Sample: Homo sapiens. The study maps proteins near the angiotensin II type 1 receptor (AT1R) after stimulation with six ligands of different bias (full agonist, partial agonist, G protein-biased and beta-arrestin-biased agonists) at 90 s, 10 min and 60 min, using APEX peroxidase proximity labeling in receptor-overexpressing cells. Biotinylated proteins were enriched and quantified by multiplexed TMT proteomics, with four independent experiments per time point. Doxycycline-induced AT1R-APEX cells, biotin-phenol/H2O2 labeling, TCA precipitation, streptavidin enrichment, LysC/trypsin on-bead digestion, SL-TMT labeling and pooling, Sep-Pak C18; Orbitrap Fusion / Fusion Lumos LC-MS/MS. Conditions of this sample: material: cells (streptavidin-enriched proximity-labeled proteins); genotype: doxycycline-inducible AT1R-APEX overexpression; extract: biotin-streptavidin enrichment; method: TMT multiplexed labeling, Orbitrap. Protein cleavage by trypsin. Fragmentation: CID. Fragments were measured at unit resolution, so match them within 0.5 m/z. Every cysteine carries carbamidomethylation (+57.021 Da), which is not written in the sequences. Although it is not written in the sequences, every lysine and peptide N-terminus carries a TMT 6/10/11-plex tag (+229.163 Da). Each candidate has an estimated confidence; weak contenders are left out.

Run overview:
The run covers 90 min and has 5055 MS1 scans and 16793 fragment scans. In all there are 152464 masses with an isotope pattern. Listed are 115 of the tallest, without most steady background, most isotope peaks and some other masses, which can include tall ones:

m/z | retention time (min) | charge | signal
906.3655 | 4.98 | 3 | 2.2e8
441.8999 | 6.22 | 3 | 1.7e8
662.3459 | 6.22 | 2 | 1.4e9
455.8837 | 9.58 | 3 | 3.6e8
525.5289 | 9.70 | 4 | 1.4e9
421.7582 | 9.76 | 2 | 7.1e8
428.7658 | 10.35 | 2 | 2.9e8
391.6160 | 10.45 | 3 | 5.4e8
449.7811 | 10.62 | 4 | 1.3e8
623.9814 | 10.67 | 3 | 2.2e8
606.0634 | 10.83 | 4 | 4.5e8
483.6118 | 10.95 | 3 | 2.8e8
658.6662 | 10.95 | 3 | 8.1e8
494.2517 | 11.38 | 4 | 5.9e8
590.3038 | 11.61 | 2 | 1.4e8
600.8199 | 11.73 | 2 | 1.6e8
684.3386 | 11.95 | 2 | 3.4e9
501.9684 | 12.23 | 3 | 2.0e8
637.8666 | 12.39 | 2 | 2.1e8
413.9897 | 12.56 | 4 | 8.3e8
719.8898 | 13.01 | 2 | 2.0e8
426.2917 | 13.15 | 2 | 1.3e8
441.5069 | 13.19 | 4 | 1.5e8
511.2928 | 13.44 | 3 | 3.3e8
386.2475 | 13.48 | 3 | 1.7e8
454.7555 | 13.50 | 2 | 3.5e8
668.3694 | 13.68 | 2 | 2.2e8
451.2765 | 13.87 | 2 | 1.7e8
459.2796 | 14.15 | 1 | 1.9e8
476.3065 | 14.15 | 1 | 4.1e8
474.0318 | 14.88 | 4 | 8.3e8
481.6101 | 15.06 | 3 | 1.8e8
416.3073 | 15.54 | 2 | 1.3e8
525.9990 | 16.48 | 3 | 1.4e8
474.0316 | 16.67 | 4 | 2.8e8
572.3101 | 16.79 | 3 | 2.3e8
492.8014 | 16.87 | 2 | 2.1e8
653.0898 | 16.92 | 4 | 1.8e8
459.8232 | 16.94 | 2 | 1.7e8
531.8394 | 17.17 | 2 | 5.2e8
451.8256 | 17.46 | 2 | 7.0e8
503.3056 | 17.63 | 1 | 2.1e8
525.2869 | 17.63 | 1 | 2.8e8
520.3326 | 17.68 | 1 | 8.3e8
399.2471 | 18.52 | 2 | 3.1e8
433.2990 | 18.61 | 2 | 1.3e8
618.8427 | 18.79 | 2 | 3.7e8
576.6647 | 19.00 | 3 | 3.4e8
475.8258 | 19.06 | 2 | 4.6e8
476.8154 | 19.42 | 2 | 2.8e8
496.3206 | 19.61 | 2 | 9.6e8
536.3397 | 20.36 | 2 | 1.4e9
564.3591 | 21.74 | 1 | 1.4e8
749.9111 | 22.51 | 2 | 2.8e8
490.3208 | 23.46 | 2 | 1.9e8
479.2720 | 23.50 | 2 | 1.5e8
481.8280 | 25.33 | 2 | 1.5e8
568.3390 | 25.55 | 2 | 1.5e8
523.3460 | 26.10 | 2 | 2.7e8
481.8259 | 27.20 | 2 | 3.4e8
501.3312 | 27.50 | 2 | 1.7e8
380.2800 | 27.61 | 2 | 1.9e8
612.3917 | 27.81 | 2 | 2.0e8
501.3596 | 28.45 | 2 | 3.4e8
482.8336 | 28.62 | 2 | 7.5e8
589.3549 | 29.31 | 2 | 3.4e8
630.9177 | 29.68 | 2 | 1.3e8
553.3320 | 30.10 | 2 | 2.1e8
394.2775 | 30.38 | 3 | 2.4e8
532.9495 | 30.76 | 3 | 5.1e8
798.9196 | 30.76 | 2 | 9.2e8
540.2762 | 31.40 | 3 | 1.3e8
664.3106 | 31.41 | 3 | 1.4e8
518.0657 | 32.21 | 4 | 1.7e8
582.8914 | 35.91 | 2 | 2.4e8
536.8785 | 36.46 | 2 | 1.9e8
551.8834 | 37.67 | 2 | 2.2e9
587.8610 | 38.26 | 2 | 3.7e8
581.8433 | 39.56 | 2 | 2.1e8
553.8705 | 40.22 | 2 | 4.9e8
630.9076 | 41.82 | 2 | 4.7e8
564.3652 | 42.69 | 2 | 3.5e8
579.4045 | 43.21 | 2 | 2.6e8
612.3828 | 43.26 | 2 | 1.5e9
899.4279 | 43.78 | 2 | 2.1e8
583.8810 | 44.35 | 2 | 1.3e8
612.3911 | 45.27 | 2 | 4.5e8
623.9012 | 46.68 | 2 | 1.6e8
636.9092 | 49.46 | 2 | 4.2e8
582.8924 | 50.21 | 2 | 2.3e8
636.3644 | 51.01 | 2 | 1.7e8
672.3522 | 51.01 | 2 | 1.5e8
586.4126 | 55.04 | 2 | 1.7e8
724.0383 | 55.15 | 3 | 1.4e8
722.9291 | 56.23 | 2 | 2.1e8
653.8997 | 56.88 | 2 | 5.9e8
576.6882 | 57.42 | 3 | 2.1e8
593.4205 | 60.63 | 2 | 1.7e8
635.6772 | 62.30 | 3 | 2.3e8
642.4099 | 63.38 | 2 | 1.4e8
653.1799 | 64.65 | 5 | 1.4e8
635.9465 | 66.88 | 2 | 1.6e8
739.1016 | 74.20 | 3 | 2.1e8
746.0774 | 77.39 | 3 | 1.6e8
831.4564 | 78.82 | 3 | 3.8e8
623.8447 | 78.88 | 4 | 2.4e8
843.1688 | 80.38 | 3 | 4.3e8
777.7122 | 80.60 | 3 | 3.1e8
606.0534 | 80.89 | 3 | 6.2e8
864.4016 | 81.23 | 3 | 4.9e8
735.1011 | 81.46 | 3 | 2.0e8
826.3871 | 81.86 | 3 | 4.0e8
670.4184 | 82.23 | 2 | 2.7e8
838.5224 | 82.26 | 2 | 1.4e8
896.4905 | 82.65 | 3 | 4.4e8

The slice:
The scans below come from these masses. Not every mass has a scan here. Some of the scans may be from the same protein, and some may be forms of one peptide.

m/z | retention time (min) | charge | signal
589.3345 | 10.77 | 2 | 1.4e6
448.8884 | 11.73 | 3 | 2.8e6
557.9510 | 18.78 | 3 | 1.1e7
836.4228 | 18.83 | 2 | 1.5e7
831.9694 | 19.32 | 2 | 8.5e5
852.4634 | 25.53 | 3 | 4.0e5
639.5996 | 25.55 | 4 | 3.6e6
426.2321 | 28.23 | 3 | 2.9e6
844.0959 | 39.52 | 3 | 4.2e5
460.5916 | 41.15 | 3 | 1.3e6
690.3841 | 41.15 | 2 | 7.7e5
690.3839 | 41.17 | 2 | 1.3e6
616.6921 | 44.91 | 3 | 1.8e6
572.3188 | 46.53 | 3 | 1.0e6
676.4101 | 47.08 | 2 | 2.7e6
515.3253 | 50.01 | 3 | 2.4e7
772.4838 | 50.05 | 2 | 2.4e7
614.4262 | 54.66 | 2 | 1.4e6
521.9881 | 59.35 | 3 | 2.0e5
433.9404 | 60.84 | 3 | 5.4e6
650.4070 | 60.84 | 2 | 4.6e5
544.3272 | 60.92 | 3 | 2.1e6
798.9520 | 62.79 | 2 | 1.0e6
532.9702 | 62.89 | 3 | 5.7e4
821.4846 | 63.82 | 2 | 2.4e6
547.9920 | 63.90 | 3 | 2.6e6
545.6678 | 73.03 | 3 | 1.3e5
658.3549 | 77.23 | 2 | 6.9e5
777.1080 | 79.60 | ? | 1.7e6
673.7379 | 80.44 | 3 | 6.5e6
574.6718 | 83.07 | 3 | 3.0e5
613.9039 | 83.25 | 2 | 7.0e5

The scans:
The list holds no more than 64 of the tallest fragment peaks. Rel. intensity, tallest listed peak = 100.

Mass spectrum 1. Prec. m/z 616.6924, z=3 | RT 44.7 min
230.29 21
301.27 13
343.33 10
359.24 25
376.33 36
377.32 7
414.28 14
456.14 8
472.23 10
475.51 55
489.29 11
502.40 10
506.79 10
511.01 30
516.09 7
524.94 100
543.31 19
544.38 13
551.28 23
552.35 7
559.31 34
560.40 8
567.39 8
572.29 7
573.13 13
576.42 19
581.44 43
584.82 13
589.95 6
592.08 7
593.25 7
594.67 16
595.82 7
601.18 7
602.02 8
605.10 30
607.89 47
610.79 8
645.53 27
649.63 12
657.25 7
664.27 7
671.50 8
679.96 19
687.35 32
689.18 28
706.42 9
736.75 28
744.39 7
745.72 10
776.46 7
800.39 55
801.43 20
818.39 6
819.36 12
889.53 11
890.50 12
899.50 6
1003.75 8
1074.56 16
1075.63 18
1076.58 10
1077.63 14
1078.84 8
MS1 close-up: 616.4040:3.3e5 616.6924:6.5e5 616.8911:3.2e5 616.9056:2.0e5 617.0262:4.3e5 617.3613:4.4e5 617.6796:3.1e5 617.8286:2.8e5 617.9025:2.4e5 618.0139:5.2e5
Ion assignments: 359.24 = y(3), 472.23 = y(4), 559.31 = y(5), 687.35 = y(6), 800.39 = y(7), 899.50 = y(8), 649.63 = y(12)²⁺, 301.27 = b(1), 414.28 = b(2), 551.28 = b(3), 664.27 = b(4), 475.51 = b(7)²⁺, 524.94 = b(8)²⁺, 581.44 = b(9)²⁺, 645.53 = b(10)²⁺, 689.18 = b(11)²⁺, 745.72 = b(12)²⁺, 818.39 = b(6)-NH3, 572.29 = b(9)-H2O²⁺, 679.96 = b(11)-H2O²⁺, 610.79 = precursor-H2O³⁺, 552.35 = b(3) M+1, 560.40 = y(5) M+1, 801.43 = y(7) M+1
Match: ALHLGNNVLQSLPSR
Est. probability: 99%

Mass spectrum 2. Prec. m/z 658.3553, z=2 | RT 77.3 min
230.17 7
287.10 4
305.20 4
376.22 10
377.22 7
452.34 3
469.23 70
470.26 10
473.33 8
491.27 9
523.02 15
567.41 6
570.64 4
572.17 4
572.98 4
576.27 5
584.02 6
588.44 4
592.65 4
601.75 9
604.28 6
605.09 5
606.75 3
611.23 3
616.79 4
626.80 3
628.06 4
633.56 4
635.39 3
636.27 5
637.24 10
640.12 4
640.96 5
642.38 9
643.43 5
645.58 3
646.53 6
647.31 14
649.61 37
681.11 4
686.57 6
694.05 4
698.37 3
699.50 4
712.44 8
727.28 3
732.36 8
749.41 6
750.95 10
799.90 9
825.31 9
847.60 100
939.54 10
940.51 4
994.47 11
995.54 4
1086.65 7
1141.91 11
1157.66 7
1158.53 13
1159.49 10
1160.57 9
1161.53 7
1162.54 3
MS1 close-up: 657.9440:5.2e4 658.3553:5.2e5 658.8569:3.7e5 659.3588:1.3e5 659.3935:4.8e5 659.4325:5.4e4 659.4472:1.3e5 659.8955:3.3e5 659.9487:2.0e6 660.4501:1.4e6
Ion assignments: 469.23 = y(3), 712.44 = y(5), 825.31 = y(6), 939.54 = y(7), 491.27 = b(2), 604.28 = b(3), 732.36 = b(4), 847.60 = b(5), 994.47 = b(6), 305.20 = y(2)-NH3, 473.33 = b(2)-H2O, 576.27 = a(3), 649.61 = precursor-H2O²⁺, 470.26 = y(3) M+1, 940.51 = y(7) M+1, 995.54 = b(6) M+1
Match: FNIQDFFR
Est. probability: 99%

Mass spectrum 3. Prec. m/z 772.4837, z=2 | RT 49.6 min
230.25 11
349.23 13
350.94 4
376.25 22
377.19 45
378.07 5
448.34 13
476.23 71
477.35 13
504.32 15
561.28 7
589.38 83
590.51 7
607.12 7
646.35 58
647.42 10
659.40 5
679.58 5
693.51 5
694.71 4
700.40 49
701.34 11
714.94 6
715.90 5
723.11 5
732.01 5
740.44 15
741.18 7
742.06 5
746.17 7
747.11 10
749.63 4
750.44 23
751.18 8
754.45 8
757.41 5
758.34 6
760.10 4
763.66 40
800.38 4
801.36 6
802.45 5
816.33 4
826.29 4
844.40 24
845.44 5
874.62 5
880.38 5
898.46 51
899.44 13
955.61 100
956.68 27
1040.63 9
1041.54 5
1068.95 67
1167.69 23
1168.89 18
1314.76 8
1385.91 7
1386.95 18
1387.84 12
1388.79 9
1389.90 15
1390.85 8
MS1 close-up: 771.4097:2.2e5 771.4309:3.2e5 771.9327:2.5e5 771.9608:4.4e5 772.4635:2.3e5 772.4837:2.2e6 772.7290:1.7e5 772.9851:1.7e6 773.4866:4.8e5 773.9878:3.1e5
Ion assignments: 376.25 = y(1), 504.32 = y(2), 700.40 = y(4), 801.36 = y(5), 898.46 = y(6), 955.61 = y(7), 1167.69 = y(9), 377.19 = b(1), 476.23 = b(2), 589.38 = b(3), 646.35 = b(4), 844.40 = b(6), 1040.63 = b(8), 349.23 = a(1), 448.34 = a(2), 561.28 = a(3), 763.66 = precursor-H2O²⁺, 378.07 = b(1) M+1, 477.35 = b(2) M+1, 590.51 = b(3) M+1, 647.42 = b(4) M+1, 701.34 = y(4) M+1, 845.44 = b(6) M+1, 899.44 = y(6) M+1, 956.68 = y(7) M+1, 1041.54 = b(8) M+1, 1168.89 = y(9) M+1
Match: FVLGPTPVQK
Est. probability: 99%

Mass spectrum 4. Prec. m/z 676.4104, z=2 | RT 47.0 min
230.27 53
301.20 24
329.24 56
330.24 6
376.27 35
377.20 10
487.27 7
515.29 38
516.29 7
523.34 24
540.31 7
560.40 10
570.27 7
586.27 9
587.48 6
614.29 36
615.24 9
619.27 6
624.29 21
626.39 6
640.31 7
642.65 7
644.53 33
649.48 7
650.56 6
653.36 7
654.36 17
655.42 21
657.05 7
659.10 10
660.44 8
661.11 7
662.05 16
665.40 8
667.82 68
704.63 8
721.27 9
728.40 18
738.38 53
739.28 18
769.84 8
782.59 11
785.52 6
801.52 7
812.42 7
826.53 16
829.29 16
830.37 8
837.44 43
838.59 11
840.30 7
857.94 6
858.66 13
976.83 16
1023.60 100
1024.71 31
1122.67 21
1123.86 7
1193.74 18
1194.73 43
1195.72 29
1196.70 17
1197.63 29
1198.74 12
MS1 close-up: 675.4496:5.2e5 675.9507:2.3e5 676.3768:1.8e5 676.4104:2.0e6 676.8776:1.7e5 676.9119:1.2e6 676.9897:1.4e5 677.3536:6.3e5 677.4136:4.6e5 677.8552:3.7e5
Ion assignments: 376.27 = y(1), 523.34 = y(2), 624.29 = y(3), 738.38 = y(4), 837.44 = y(5), 1023.60 = y(6), 329.24 = b(1), 515.29 = b(2), 614.29 = b(3), 728.40 = b(4), 812.42 = b(5)-NH3, 301.20 = a(1), 487.27 = a(2), 586.27 = a(3), 801.52 = a(5), 377.20 = y(1) M+1, 516.29 = b(2) M+1, 615.24 = b(3) M+1, 739.28 = y(4) M+1, 838.59 = y(5) M+1, 1024.71 = y(6) M+1
Match: VWVNTFK
Est. probability: 99%

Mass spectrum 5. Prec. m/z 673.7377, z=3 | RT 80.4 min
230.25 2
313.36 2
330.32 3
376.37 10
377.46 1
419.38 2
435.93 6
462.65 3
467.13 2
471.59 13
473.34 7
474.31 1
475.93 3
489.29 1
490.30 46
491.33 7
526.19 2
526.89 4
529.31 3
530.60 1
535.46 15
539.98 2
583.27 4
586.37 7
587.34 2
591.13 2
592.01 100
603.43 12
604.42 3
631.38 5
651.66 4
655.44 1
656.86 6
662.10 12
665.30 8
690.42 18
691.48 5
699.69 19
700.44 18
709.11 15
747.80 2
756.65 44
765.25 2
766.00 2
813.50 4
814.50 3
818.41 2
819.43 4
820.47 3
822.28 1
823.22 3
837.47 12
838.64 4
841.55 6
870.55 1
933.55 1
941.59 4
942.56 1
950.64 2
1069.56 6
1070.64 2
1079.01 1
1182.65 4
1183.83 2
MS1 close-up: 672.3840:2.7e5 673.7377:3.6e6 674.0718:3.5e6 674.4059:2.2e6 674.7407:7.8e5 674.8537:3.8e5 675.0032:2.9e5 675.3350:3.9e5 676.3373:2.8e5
Ion assignments: 376.37 = y(1), 490.30 = y(2), 603.43 = y(3), 690.42 = y(4), 837.47 = y(5), 950.64 = y(6), 475.93 = y(6)²⁺, 813.50 = b(6), 870.55 = b(7), 435.93 = b(7)²⁺, 941.59 = b(8), 471.59 = b(8)²⁺, 1069.56 = b(9), 535.46 = b(9)²⁺, 1182.65 = b(10), 592.01 = b(10)²⁺, 665.30 = b(11)²⁺, 709.11 = b(12)²⁺, 473.34 = y(2)-NH3, 819.43 = y(5)-H2O, 756.65 = b(13)-H2O²⁺, 377.46 = y(1) M+1, 474.31 = y(2)-NH3 M+1, 491.33 = y(2) M+1, 604.42 = y(3) M+1, 691.48 = y(4) M+1, 814.50 = b(6) M+1, 838.64 = y(5) M+1, 942.56 = b(8) M+1, 1070.64 = b(9) M+1, 1183.83 = b(10) M+1
Match: SLGVLNGAQLFSLNK
Est. probability: 99%

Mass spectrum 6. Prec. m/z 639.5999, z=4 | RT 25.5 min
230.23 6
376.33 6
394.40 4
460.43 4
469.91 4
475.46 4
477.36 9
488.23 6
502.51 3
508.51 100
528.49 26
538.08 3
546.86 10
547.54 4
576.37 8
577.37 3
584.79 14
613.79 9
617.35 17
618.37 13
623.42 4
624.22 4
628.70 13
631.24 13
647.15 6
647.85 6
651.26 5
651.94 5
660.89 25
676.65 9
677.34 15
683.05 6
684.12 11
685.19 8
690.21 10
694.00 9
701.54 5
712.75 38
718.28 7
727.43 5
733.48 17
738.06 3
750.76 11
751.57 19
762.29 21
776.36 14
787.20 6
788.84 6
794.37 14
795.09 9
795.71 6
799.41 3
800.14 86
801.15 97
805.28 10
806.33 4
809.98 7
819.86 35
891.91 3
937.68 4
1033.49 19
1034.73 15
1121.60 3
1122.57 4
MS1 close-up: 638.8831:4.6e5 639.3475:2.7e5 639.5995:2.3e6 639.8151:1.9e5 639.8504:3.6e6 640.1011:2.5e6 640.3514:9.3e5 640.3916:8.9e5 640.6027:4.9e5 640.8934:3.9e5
Ion assignments: 376.33 = y(1), 477.36 = y(2), 576.37 = y(3), 727.43 = y(4), 677.34 = y(8)²⁺, 712.75 = y(9)²⁺, 762.29 = y(10)²⁺, 508.51 = y(10)³⁺, 819.86 = y(11)²⁺, 546.86 = y(11)³⁺, 488.23 = b(2), 617.35 = b(3), 718.28 = b(4), 805.28 = b(5), 1033.49 = b(7), 631.24 = b(10)²⁺, 690.21 = y(15)³⁺ or a(4), 577.37 = y(3) M+1, 806.33 = b(5) M+1
Match: EEETSIDVAGKPNEVTK and a sodium ion in place of a proton (+21.982 Da), position not fixed by the fragments
Est. probability: 90%

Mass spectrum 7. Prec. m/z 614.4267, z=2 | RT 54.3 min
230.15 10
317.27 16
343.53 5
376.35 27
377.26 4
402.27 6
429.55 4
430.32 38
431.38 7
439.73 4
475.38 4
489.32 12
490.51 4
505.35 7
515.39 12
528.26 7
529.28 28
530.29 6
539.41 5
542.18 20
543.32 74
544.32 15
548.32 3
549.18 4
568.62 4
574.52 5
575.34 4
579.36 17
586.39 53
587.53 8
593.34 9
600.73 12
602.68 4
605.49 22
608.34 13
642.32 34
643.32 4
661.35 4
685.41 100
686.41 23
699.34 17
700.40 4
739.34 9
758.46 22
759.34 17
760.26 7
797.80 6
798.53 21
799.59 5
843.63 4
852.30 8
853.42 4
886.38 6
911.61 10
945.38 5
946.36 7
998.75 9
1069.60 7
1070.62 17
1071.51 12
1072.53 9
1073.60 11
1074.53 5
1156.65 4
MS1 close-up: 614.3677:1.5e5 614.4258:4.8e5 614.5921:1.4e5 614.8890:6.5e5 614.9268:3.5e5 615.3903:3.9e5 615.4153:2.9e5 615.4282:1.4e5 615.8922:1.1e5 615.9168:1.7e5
Ion assignments: 376.35 = y(1), 489.32 = y(2), 586.39 = y(3), 685.41 = y(4), 798.53 = y(5), 911.61 = y(6), 317.27 = b(1), 430.32 = b(2), 543.32 = b(3), 642.32 = b(4), 739.34 = b(5), 402.27 = a(2), 515.39 = a(3), 605.49 = precursor-H2O²⁺, 377.26 = y(1) M+1, 431.38 = b(2) M+1, 490.51 = y(2) M+1, 544.32 = b(3) M+1, 587.53 = y(3) M+1, 643.32 = b(4) M+1, 686.41 = y(4) M+1, 799.59 = y(5) M+1
Match: SLIVPLK
Est. probability: 50%
Competing matches: SLLVPIK (confidence 50%)
The sequence fits with Ile and with Leu.

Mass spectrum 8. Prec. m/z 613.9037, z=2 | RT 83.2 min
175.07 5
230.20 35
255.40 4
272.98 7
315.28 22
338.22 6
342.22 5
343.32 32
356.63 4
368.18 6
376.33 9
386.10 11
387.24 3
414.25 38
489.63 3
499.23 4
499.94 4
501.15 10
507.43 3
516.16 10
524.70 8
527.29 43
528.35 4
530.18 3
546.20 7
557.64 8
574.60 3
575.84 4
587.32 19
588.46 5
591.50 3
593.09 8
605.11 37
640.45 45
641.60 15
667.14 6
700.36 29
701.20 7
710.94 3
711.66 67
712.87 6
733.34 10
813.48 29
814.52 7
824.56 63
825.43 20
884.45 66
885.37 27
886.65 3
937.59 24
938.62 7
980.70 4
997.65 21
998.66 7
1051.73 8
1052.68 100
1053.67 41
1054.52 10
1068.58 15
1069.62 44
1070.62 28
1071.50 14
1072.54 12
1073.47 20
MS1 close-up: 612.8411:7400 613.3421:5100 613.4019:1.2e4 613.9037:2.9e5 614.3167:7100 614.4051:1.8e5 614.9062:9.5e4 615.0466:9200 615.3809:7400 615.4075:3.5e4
Ion assignments: 175.07 = y(1), 516.16 = y(4), 587.32 = y(5), 700.36 = y(6), 813.48 = y(7), 884.45 = y(8), 343.32 = b(1), 414.25 = b(2), 527.29 = b(3), 640.45 = b(4), 824.56 = b(6), 937.59 = b(7), 1052.68 = b(8), 315.28 = a(1), 386.10 = y(3)-NH3 or a(2), 605.11 = precursor-H2O²⁺, 528.35 = b(3) M+1, 588.46 = y(5) M+1, 641.60 = b(4) M+1, 701.20 = y(6) M+1, 814.52 = y(7) M+1, 825.43 = b(6) M+1, 885.37 = y(8) M+1, 938.62 = b(7) M+1, 1053.67 = b(8) M+1
Match: LALLALLDR
Est. probability: 99%

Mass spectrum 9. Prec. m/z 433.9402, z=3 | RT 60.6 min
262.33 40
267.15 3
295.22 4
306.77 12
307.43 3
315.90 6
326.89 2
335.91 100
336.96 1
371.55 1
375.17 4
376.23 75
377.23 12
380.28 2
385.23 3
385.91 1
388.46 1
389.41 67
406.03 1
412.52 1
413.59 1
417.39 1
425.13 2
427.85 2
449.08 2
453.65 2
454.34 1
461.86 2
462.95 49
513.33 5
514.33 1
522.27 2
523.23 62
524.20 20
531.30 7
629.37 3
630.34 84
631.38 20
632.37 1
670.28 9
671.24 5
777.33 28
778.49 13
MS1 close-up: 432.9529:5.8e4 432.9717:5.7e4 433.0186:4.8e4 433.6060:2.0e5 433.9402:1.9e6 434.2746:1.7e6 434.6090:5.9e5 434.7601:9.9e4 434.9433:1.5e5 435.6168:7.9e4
Ion assignments: 376.23 = y(1), 523.23 = y(2), 262.33 = y(2)²⁺, 670.28 = y(3), 335.91 = y(3)²⁺, 385.23 = y(4)²⁺, 531.30 = b(3), 630.34 = b(4), 777.33 = b(5), 389.41 = b(5)²⁺, 462.95 = b(6)²⁺, 513.33 = b(3)-H2O, 306.77 = b(4)-H2O²⁺, 380.28 = b(5)-H2O²⁺, 377.23 = y(1) M+1, 514.33 = b(3)-H2O M+1, 524.20 = y(2) M+1, 631.38 = b(4) M+1, 671.24 = y(3) M+1, 778.49 = b(5) M+1
Match: SITVFFK
Est. probability: 95%

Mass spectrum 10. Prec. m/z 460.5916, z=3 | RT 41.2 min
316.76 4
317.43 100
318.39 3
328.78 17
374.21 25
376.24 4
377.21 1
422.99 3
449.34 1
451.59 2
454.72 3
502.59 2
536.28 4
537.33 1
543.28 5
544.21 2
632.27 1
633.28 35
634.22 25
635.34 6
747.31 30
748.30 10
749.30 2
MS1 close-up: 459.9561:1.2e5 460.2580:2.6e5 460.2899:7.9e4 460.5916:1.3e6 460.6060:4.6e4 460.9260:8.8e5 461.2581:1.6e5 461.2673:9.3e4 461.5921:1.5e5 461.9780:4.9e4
Ion assignments: 376.24 = y(1), 536.28 = y(2), 633.28 = y(3), 747.31 = b(4), 317.43 = y(3)²⁺ or b(3)²⁺, 374.21 = b(4)²⁺ or y(4)²⁺, 454.72 = precursor-H2O³⁺, 377.21 = y(1) M+1, 537.33 = y(2) M+1, 748.30 = b(4) M+1
Match: MICLPCK
Est. probability: 95%

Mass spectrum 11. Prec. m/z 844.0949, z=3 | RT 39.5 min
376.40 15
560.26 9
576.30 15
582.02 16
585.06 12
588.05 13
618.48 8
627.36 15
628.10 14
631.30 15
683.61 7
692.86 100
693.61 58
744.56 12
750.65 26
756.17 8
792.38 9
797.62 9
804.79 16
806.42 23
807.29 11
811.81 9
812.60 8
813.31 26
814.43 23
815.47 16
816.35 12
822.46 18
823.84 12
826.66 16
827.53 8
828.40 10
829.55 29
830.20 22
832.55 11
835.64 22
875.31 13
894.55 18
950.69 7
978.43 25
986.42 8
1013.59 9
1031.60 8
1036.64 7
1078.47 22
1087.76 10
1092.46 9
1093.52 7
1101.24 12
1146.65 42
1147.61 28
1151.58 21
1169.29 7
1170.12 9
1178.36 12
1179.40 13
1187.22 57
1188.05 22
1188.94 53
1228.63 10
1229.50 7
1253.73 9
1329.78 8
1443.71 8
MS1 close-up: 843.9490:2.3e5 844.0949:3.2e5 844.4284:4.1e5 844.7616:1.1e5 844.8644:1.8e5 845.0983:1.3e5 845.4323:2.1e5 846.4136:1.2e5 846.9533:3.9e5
Ion assignments: no assignments
Match: no confident match

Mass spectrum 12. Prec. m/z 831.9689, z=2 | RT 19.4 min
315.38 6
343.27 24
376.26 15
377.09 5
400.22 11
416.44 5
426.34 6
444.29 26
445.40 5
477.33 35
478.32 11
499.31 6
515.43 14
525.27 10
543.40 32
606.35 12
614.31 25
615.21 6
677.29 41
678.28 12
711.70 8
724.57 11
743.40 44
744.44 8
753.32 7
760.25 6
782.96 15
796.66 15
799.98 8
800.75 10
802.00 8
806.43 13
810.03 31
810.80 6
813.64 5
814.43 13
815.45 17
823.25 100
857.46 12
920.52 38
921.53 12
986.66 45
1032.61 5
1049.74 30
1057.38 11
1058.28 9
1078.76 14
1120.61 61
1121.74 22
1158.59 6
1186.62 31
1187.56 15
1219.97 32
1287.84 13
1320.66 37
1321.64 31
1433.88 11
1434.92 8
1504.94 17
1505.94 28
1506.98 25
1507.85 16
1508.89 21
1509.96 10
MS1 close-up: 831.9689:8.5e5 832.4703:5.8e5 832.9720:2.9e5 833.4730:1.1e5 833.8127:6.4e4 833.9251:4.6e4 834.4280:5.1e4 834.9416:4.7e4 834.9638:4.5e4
Ion assignments: 376.26 = y(1), 477.33 = y(2), 606.35 = y(3), 677.29 = y(4), 806.43 = y(5), 920.52 = y(6), 1049.74 = y(7), 1120.61 = y(8), 1320.66 = y(10), 343.27 = b(1), 444.29 = b(2), 543.40 = b(3), 614.31 = b(4), 743.40 = b(5), 857.46 = b(6), 986.66 = b(7), 1186.62 = b(9), 1032.61 = y(7)-NH3, 426.34 = b(2)-H2O, 315.38 = a(1), 416.44 = a(2), 515.43 = a(3), 1158.59 = a(9), 525.27 = y(7)²⁺ or b(3)-H2O, 823.25 = precursor-H2O²⁺, 377.09 = y(1) M+1, 445.40 = b(2) M+1, 478.32 = y(2) M+1, 615.21 = b(4) M+1, 678.28 = y(4) M+1, 744.44 = b(5) M+1, 921.53 = y(6) M+1, 1121.74 = y(8) M+1, 1187.56 = b(9) M+1, 1321.64 = y(10) M+1
Match: LTVAENEAETK
Est. probability: 99%

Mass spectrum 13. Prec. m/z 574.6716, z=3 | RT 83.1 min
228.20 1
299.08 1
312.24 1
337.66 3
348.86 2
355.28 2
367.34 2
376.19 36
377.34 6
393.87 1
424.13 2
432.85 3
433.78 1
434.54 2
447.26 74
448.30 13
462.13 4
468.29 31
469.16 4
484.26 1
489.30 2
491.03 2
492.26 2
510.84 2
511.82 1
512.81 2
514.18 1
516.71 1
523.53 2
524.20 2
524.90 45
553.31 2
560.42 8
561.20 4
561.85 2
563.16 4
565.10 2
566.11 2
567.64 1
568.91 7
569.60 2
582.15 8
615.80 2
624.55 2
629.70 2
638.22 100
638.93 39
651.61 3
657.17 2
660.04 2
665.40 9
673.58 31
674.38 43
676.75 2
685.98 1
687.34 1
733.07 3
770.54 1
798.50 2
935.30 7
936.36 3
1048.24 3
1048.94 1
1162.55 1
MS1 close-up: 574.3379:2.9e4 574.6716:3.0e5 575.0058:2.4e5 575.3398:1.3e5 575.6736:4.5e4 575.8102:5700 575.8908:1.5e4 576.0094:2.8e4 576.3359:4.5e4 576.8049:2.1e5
Ion assignments: 376.19 = y(1), 447.26 = y(2), 560.42 = y(3), 674.38 = y(4), 337.66 = y(4)²⁺, 432.85 = b(5)²⁺, 935.30 = b(6), 468.29 = b(6)²⁺, 524.90 = b(7)²⁺, 638.22 = b(9)²⁺, 673.58 = b(10)²⁺, 568.91 = precursor-H2O³⁺, 377.34 = y(1) M+1, 448.30 = y(2) M+1, 936.36 = b(6) M+1
Match: NLFEMAINLAK
Est. probability: 99%

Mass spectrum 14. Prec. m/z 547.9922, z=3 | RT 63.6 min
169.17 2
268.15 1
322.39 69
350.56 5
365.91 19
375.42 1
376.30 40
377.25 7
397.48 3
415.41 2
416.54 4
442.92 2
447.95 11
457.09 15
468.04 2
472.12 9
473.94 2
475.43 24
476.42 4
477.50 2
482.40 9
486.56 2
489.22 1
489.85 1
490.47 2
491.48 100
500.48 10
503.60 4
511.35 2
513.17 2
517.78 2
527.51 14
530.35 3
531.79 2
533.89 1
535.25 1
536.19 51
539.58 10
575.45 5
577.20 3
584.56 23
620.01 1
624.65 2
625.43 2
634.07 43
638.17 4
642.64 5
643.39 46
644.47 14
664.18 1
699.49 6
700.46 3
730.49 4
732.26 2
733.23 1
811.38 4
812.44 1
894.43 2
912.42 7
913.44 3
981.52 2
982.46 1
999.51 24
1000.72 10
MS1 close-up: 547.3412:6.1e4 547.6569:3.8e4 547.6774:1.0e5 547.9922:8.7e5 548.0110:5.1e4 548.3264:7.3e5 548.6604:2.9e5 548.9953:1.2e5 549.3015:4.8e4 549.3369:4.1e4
Ion assignments: 376.30 = y(1), 475.43 = y(2), 643.39 = y(4), 322.39 = y(4)²⁺, 730.49 = y(5), 365.91 = y(5)²⁺, 577.20 = b(3), 811.38 = b(5), 912.42 = b(6), 457.09 = b(6)²⁺, 999.51 = b(7), 500.48 = b(7)²⁺, 584.56 = b(9)²⁺, 634.07 = b(10)²⁺, 447.95 = b(6)-H2O²⁺, 491.48 = b(7)-H2O²⁺, 575.45 = b(9)-H2O²⁺, 377.25 = y(1) M+1, 476.42 = y(2) M+1, 644.47 = y(4) M+1, 812.44 = b(5) M+1, 913.44 = b(6) M+1
Match: SLFSFTSPAVK
Est. probability: 99%

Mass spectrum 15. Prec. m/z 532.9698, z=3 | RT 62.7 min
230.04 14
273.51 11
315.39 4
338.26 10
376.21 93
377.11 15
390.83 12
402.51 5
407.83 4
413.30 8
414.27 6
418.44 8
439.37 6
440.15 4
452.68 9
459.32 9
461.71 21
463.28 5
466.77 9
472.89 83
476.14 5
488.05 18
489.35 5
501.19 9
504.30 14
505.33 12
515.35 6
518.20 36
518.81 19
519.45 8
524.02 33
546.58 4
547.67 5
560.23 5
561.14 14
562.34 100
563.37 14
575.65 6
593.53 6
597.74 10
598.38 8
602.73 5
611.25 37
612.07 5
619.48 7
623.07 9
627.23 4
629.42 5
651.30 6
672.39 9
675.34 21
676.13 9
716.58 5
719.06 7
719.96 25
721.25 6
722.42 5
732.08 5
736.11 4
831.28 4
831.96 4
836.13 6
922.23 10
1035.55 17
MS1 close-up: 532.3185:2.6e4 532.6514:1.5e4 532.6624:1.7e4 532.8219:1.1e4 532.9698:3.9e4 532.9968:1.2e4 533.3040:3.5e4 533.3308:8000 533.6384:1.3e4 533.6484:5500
Ion assignments: 376.21 = y(1), 562.34 = y(2), 627.23 = y(8)²⁺, 611.25 = b(8)²⁺, 338.26 = b(4)²⁺ or y(3)²⁺, 452.68 = b(6)-H2O²⁺ or y(5)-H2O²⁺, 461.71 = y(5)²⁺ or b(6)²⁺, 518.20 = y(6)²⁺ or b(7)²⁺, 675.34 = y(3) or b(4), 1035.55 = y(6) or b(7), 377.11 = y(1) M+1, 563.37 = y(2) M+1
Match: NAFISCIWK
Est. probability: 99%

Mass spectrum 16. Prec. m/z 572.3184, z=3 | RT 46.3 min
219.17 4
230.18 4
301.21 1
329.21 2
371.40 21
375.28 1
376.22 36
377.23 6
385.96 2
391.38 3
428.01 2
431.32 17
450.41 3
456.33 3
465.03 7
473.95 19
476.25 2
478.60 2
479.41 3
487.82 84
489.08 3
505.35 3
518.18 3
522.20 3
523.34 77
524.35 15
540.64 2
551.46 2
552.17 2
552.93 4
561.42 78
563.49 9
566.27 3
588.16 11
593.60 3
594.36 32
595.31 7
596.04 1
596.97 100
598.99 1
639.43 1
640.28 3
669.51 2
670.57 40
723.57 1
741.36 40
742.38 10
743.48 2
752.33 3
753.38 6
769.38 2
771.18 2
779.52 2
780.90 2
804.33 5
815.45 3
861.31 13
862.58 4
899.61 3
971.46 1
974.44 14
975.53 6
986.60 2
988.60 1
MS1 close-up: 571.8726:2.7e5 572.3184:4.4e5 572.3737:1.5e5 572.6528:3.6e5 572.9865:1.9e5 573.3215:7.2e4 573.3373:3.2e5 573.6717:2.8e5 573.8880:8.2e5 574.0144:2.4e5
Ion assignments: 376.22 = y(1), 523.34 = y(2), 594.36 = y(3), 741.36 = y(4), 371.40 = y(4)²⁺, 456.33 = y(6)²⁺, 518.18 = b(2), 804.33 = b(5), 861.31 = b(6), 431.32 = b(6)²⁺, 974.44 = b(7), 487.82 = b(7)²⁺, 561.42 = b(8)²⁺, 596.97 = b(9)²⁺, 670.57 = b(10)²⁺, 505.35 = y(2)-H2O, 588.16 = b(9)-H2O²⁺ or b(9)-NH3²⁺, 377.23 = y(1) M+1, 524.35 = y(2) M+1, 595.31 = y(3) M+1, 742.38 = y(4) M+1, 975.53 = b(7) M+1
Match: CQTGQGIFAFK
Est. probability: 99%

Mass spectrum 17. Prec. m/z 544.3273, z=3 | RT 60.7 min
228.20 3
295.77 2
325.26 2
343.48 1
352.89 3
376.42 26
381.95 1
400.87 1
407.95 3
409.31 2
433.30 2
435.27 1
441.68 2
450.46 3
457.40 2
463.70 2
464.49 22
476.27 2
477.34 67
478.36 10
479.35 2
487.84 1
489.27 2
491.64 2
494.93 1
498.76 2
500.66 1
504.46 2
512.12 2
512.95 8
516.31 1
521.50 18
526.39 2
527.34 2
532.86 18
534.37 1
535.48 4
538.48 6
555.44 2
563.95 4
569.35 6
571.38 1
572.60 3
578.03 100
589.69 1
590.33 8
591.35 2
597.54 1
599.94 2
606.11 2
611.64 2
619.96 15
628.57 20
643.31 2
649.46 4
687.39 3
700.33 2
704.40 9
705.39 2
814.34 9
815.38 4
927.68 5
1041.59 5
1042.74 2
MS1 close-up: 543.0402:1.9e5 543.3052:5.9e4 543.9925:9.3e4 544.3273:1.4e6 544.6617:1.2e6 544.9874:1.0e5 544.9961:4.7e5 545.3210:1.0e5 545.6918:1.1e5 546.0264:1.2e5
Ion assignments: 376.42 = y(1), 477.34 = y(2), 590.33 = y(3), 704.40 = y(4), 352.89 = y(4)²⁺, 409.31 = y(5)²⁺, 457.40 = b(2), 814.34 = b(5), 407.95 = b(5)²⁺, 927.68 = b(6), 464.49 = b(6)²⁺, 1041.59 = b(7), 521.50 = b(7)²⁺, 578.03 = b(8)²⁺, 628.57 = b(9)²⁺, 687.39 = y(4)-NH3, 538.48 = precursor-H2O³⁺, 478.36 = y(2) M+1, 591.35 = y(3) M+1, 705.39 = y(4) M+1, 815.38 = b(5) M+1, 1042.74 = b(7) M+1
Match: INWGNLNITK
Est. probability: 99%

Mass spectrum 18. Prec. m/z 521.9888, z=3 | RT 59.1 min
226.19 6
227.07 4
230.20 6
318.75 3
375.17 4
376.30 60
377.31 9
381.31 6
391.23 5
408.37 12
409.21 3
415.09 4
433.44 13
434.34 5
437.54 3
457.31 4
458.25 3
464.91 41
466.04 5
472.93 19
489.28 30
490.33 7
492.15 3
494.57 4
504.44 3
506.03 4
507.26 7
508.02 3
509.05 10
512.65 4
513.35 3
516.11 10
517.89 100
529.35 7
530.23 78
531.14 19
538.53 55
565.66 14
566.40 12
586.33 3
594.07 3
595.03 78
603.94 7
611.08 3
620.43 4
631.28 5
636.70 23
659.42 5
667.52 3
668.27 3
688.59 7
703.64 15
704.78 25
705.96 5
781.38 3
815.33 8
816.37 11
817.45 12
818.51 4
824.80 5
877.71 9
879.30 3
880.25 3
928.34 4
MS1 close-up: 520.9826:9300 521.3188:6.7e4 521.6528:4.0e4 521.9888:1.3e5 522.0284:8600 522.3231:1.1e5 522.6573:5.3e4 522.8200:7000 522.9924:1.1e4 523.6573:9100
Ion assignments: 376.30 = y(1), 489.28 = y(2), 457.31 = b(3), 815.33 = b(7), 408.37 = b(7)²⁺, 464.91 = b(8)²⁺, 538.53 = b(9)²⁺, 595.03 = b(10)²⁺, 516.11 = precursor-H2O³⁺, 377.31 = y(1) M+1, 490.33 = y(2) M+1
Match: VGASEAALFLK
Est. probability: 45%
Competing matches: NVSDLGLFIK (confidence 15%)
The evidence is split between these peptides.

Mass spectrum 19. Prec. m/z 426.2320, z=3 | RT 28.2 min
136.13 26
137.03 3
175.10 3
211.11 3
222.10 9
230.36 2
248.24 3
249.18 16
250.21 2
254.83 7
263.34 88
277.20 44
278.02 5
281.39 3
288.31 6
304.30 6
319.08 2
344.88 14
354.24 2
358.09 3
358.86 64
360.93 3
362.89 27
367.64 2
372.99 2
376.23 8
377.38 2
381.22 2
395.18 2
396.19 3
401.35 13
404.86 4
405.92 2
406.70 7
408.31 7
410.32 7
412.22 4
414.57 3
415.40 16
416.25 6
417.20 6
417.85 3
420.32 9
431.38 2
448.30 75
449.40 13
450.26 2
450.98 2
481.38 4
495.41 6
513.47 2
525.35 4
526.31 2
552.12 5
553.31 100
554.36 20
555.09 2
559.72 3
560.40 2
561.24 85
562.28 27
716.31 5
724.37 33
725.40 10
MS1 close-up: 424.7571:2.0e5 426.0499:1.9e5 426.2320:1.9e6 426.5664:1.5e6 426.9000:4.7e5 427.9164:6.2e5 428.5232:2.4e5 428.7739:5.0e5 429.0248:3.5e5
Ion assignments: 175.10 = y(1), 288.31 = y(2), 448.30 = y(3), 561.24 = y(4), 724.37 = y(5), 362.89 = y(5)²⁺, 553.31 = b(2), 277.20 = b(2)²⁺, 716.31 = b(3), 358.86 = b(3)²⁺, 415.40 = b(4)²⁺, 525.35 = a(2), 420.32 = precursor-H2O³⁺, 136.13 = imm. Y, 449.40 = y(3) M+1, 554.36 = b(2) M+1, 562.28 = y(4) M+1, 725.40 = y(5) M+1
Match: WHYLCLR
Est. probability: 99%

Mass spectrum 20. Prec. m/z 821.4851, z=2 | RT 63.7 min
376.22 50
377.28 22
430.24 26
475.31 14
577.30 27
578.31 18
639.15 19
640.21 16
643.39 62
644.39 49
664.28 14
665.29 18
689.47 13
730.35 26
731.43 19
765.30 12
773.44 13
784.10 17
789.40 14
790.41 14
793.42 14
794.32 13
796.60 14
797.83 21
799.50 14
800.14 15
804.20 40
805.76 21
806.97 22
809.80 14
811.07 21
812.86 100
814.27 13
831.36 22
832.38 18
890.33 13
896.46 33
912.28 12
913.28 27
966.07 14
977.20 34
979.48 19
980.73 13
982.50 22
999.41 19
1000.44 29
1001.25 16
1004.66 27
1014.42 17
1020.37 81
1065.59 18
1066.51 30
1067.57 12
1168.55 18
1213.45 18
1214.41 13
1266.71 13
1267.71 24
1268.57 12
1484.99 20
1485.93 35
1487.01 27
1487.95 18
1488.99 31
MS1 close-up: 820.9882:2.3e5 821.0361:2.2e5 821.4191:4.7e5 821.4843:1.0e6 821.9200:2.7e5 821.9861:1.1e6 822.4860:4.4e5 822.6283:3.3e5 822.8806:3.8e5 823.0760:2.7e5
Same neutral mass as scan 14, in a different charge state and at about the same time. Shared peaks include scan 14's b(3), b(7), y(1), y(2), y(4) and y(5).
Ion assignments: 376.22 = y(1), 475.31 = y(2), 643.39 = y(4), 730.35 = y(5), 831.36 = y(6), 1065.59 = y(8), 430.24 = b(2), 577.30 = b(3), 664.28 = b(4), 999.41 = b(7), 1266.71 = b(10), 793.42 = b(5)-H2O, 812.86 = precursor-H2O²⁺
Match: SLFSFTSPAVK
Est. probability: 99%

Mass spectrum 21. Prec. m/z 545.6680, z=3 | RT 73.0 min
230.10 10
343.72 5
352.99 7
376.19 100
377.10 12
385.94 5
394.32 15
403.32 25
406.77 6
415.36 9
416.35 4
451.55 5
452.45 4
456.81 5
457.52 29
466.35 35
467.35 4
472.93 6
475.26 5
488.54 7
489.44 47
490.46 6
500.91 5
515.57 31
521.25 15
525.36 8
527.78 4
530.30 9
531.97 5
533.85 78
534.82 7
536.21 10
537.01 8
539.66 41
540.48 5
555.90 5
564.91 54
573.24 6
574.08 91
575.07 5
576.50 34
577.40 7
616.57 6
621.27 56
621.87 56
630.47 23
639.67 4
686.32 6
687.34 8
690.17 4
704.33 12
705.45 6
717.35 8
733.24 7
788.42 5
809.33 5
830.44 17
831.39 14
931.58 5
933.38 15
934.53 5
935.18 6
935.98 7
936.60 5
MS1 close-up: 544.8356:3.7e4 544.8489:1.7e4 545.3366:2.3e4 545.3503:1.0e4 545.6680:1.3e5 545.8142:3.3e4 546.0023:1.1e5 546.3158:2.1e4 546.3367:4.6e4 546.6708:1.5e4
Ion assignments: 376.19 = y(1), 489.44 = y(2), 576.50 = y(3), 704.33 = y(4), 403.32 = y(5)²⁺, 717.35 = b(4), 830.44 = b(5), 931.58 = b(6), 466.35 = b(6)²⁺, 530.30 = b(7)²⁺, 574.08 = b(8)²⁺, 630.47 = b(9)²⁺, 687.34 = y(4)-NH3, 394.32 = y(5)-H2O²⁺, 457.52 = b(6)-H2O²⁺, 521.25 = b(7)-H2O²⁺, 564.91 = b(8)-H2O²⁺, 621.27 = b(9)-H2O²⁺, 539.66 = precursor-H2O³⁺, 377.10 = y(1) M+1, 490.46 = y(2) M+1, 577.40 = y(3) M+1, 705.45 = y(4) M+1
Match: ILCTLTQSLK
Est. probability: 99%

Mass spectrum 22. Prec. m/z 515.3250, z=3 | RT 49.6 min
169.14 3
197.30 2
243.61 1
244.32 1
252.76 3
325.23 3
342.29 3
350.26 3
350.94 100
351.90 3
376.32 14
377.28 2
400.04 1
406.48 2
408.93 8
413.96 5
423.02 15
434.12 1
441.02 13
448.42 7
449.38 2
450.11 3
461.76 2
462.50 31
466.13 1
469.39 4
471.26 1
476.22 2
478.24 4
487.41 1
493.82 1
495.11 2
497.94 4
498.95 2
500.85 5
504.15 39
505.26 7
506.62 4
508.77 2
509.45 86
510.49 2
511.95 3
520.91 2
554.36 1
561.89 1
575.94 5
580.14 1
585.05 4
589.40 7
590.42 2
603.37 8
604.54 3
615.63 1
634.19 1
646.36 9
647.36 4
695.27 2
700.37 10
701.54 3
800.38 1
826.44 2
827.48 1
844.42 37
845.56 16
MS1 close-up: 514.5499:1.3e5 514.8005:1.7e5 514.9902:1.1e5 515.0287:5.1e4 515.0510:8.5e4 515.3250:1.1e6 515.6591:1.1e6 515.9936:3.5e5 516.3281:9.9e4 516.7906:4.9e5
Same neutral mass as scan 3, at another charge and at about the same time. The peaks in common include that scan's b(2), b(3), b(4), b(6), y(1), y(2) and y(4).
Ion assignments: 376.32 = y(1), 504.15 = y(2), 252.76 = y(2)²⁺, 603.37 = y(3), 700.37 = y(4), 350.94 = y(4)²⁺, 478.24 = y(7)²⁺, 476.22 = b(2), 589.40 = b(3), 646.36 = b(4), 844.42 = b(6), 423.02 = b(6)²⁺, 520.91 = b(8)²⁺, 441.02 = y(6)-H2O²⁺, 826.44 = b(6)-H2O, 462.50 = b(7)-H2O²⁺, 509.45 = precursor-H2O³⁺, 505.26 = y(2) M+1, 590.42 = b(3) M+1, 604.54 = y(3) M+1, 647.36 = b(4) M+1, 701.54 = y(4) M+1, 827.48 = b(6)-H2O M+1, 845.56 = b(6) M+1
Match: FVLGPTPVQK
Est. probability: 99%

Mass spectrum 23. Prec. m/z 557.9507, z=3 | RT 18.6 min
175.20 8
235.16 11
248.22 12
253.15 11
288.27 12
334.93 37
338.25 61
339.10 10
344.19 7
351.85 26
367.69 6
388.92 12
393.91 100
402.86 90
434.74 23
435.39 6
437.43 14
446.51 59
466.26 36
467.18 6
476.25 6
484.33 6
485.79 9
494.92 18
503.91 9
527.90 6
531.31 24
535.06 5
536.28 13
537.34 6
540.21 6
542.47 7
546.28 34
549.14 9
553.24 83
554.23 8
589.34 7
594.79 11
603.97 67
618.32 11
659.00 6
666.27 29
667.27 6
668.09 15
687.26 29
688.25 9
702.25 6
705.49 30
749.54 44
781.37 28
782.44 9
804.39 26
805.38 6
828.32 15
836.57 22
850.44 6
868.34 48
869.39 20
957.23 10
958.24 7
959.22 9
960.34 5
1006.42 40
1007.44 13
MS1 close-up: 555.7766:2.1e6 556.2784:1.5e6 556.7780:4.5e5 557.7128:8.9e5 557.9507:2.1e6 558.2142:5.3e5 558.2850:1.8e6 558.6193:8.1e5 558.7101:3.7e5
Ion assignments: 175.20 = y(1), 338.25 = y(2), 466.26 = y(3), 553.24 = y(4), 666.27 = y(5), 781.37 = y(6), 868.34 = y(7), 434.74 = y(7)²⁺, 484.33 = y(8)²⁺, 527.90 = y(9)²⁺, 531.31 = b(3), 618.32 = b(4), 804.39 = b(6), 402.86 = b(6)²⁺, 446.51 = b(7)²⁺, 1006.42 = b(8), 503.91 = b(8)²⁺, 603.97 = b(10)²⁺, 668.09 = b(11)²⁺, 749.54 = b(12)²⁺, 536.28 = y(4)-NH3, 850.44 = y(7)-H2O, 687.26 = b(5)-H2O, 393.91 = b(6)-H2O²⁺, 437.43 = b(7)-H2O²⁺, 494.92 = b(8)-H2O²⁺, 594.79 = b(10)-H2O²⁺, 659.00 = b(11)-H2O²⁺, 467.18 = y(3) M+1, 537.34 = y(4)-NH3 M+1, 554.23 = y(4) M+1, 667.27 = y(5) M+1, 688.25 = b(5)-H2O M+1, 782.44 = y(6) M+1, 805.38 = b(6) M+1, 869.39 = y(7) M+1, 1007.44 = b(8) M+1
Match: DSVSSVSDISQYR
Est. probability: 99%

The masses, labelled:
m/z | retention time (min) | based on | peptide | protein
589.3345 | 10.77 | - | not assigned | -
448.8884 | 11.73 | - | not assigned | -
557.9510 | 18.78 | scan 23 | DSVSSVSDISQYR | EPS8
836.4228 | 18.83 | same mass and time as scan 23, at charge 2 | DSVSSVSDISQYR | EPS8
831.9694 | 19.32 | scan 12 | LTVAENEAETK | EPRS1
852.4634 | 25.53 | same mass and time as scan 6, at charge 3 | EEETSIDVAGKPNEVTK plus a sodium ion in place of a proton (+21.982 Da), site not determined | SLC16A1
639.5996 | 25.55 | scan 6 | EEETSIDVAGKPNEVTK plus a sodium ion in place of a proton (+21.982 Da), site not determined | SLC16A1
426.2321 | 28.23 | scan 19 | WHYLCLR | FRS2
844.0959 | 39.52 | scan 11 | not assigned | -
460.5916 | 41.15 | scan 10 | MICLPCK | LRRC8A
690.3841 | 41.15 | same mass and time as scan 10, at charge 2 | MICLPCK | LRRC8A
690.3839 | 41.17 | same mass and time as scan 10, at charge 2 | MICLPCK | LRRC8A
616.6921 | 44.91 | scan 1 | ALHLGNNVLQSLPSR | LRRC8A
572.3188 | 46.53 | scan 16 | CQTGQGIFAFK | FRS2 (or a close relative)
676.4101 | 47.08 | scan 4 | VWVNTFK | MYO9A
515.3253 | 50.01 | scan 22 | FVLGPTPVQK | FRS2
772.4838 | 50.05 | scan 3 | FVLGPTPVQK | FRS2
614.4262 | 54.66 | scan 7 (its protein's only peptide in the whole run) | SLIVPLK (I or L uncertain) | MKKS (or a close relative) (rests on one peptide)
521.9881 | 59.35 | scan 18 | VGASEAALFLK (only a guess) | EPS15L1, if the peptide is right
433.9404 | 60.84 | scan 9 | SITVFFK | SLC16A1
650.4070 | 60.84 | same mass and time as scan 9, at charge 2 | SITVFFK | SLC16A1
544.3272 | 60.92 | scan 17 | INWGNLNITK | EPRS1
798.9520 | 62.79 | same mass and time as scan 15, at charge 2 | NAFISCIWK | EXOC1
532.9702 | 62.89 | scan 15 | NAFISCIWK | EXOC1
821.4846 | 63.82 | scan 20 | SLFSFTSPAVK | SMAD5 (or a close relative)
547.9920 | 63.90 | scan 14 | SLFSFTSPAVK | SMAD5 (or a close relative)
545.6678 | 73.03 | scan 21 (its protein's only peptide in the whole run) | ILCTLTQSLK | SHANK2 (rests on one peptide)
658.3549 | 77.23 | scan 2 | FNIQDFFR | MYO9A
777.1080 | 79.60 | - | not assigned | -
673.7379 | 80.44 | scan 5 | SLGVLNGAQLFSLNK | EPS8
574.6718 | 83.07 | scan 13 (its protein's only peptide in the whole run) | NLFEMAINLAK | VPS11 (rests on one peptide)
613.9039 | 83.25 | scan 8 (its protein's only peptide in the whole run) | LALLALLDR | PCNX3 (rests on one peptide)

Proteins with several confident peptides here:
- Scans 1 and 10: 2 peptides of Volume-regulated anion channel subunit LRRC8A (LRRC8A, Q8IWT6). These scans cover residues 52-58 and 735-749 of its 810 residues.
- Scans 2 and 4: 2 peptides of Unconventional myosin-IXa (MYO9A, B2RTY4). These scans cover residues 978-985 and 1952-1958 of its 2548 residues.
- Scans 3, 16, 19 and 22: 3 peptides of Fibroblast growth factor receptor substrate 2 (FRS2, Q8WU20). These scans cover residues 57-63, 80-90 and 251-260 of its 508 residues. 1 of the peptides could also come from a close relative.
- Scans 5 and 23: 2 peptides of Epidermal growth factor receptor kinase substrate 8 (EPS8, Q12929). These scans cover residues 54-66 and 746-760 of its 822 residues.
- Scans 6 and 9: 2 peptides of Monocarboxylate transporter 1 (SLC16A1, P53985). These scans cover residues 39-45 and 463-479 of its 500 residues.
- Scans 12 and 17: 2 peptides of Bifunctional glutamate/proline--tRNA ligase (EPRS1, P07814). These scans cover residues 569-578 and 1390-1400 of its 1512 residues.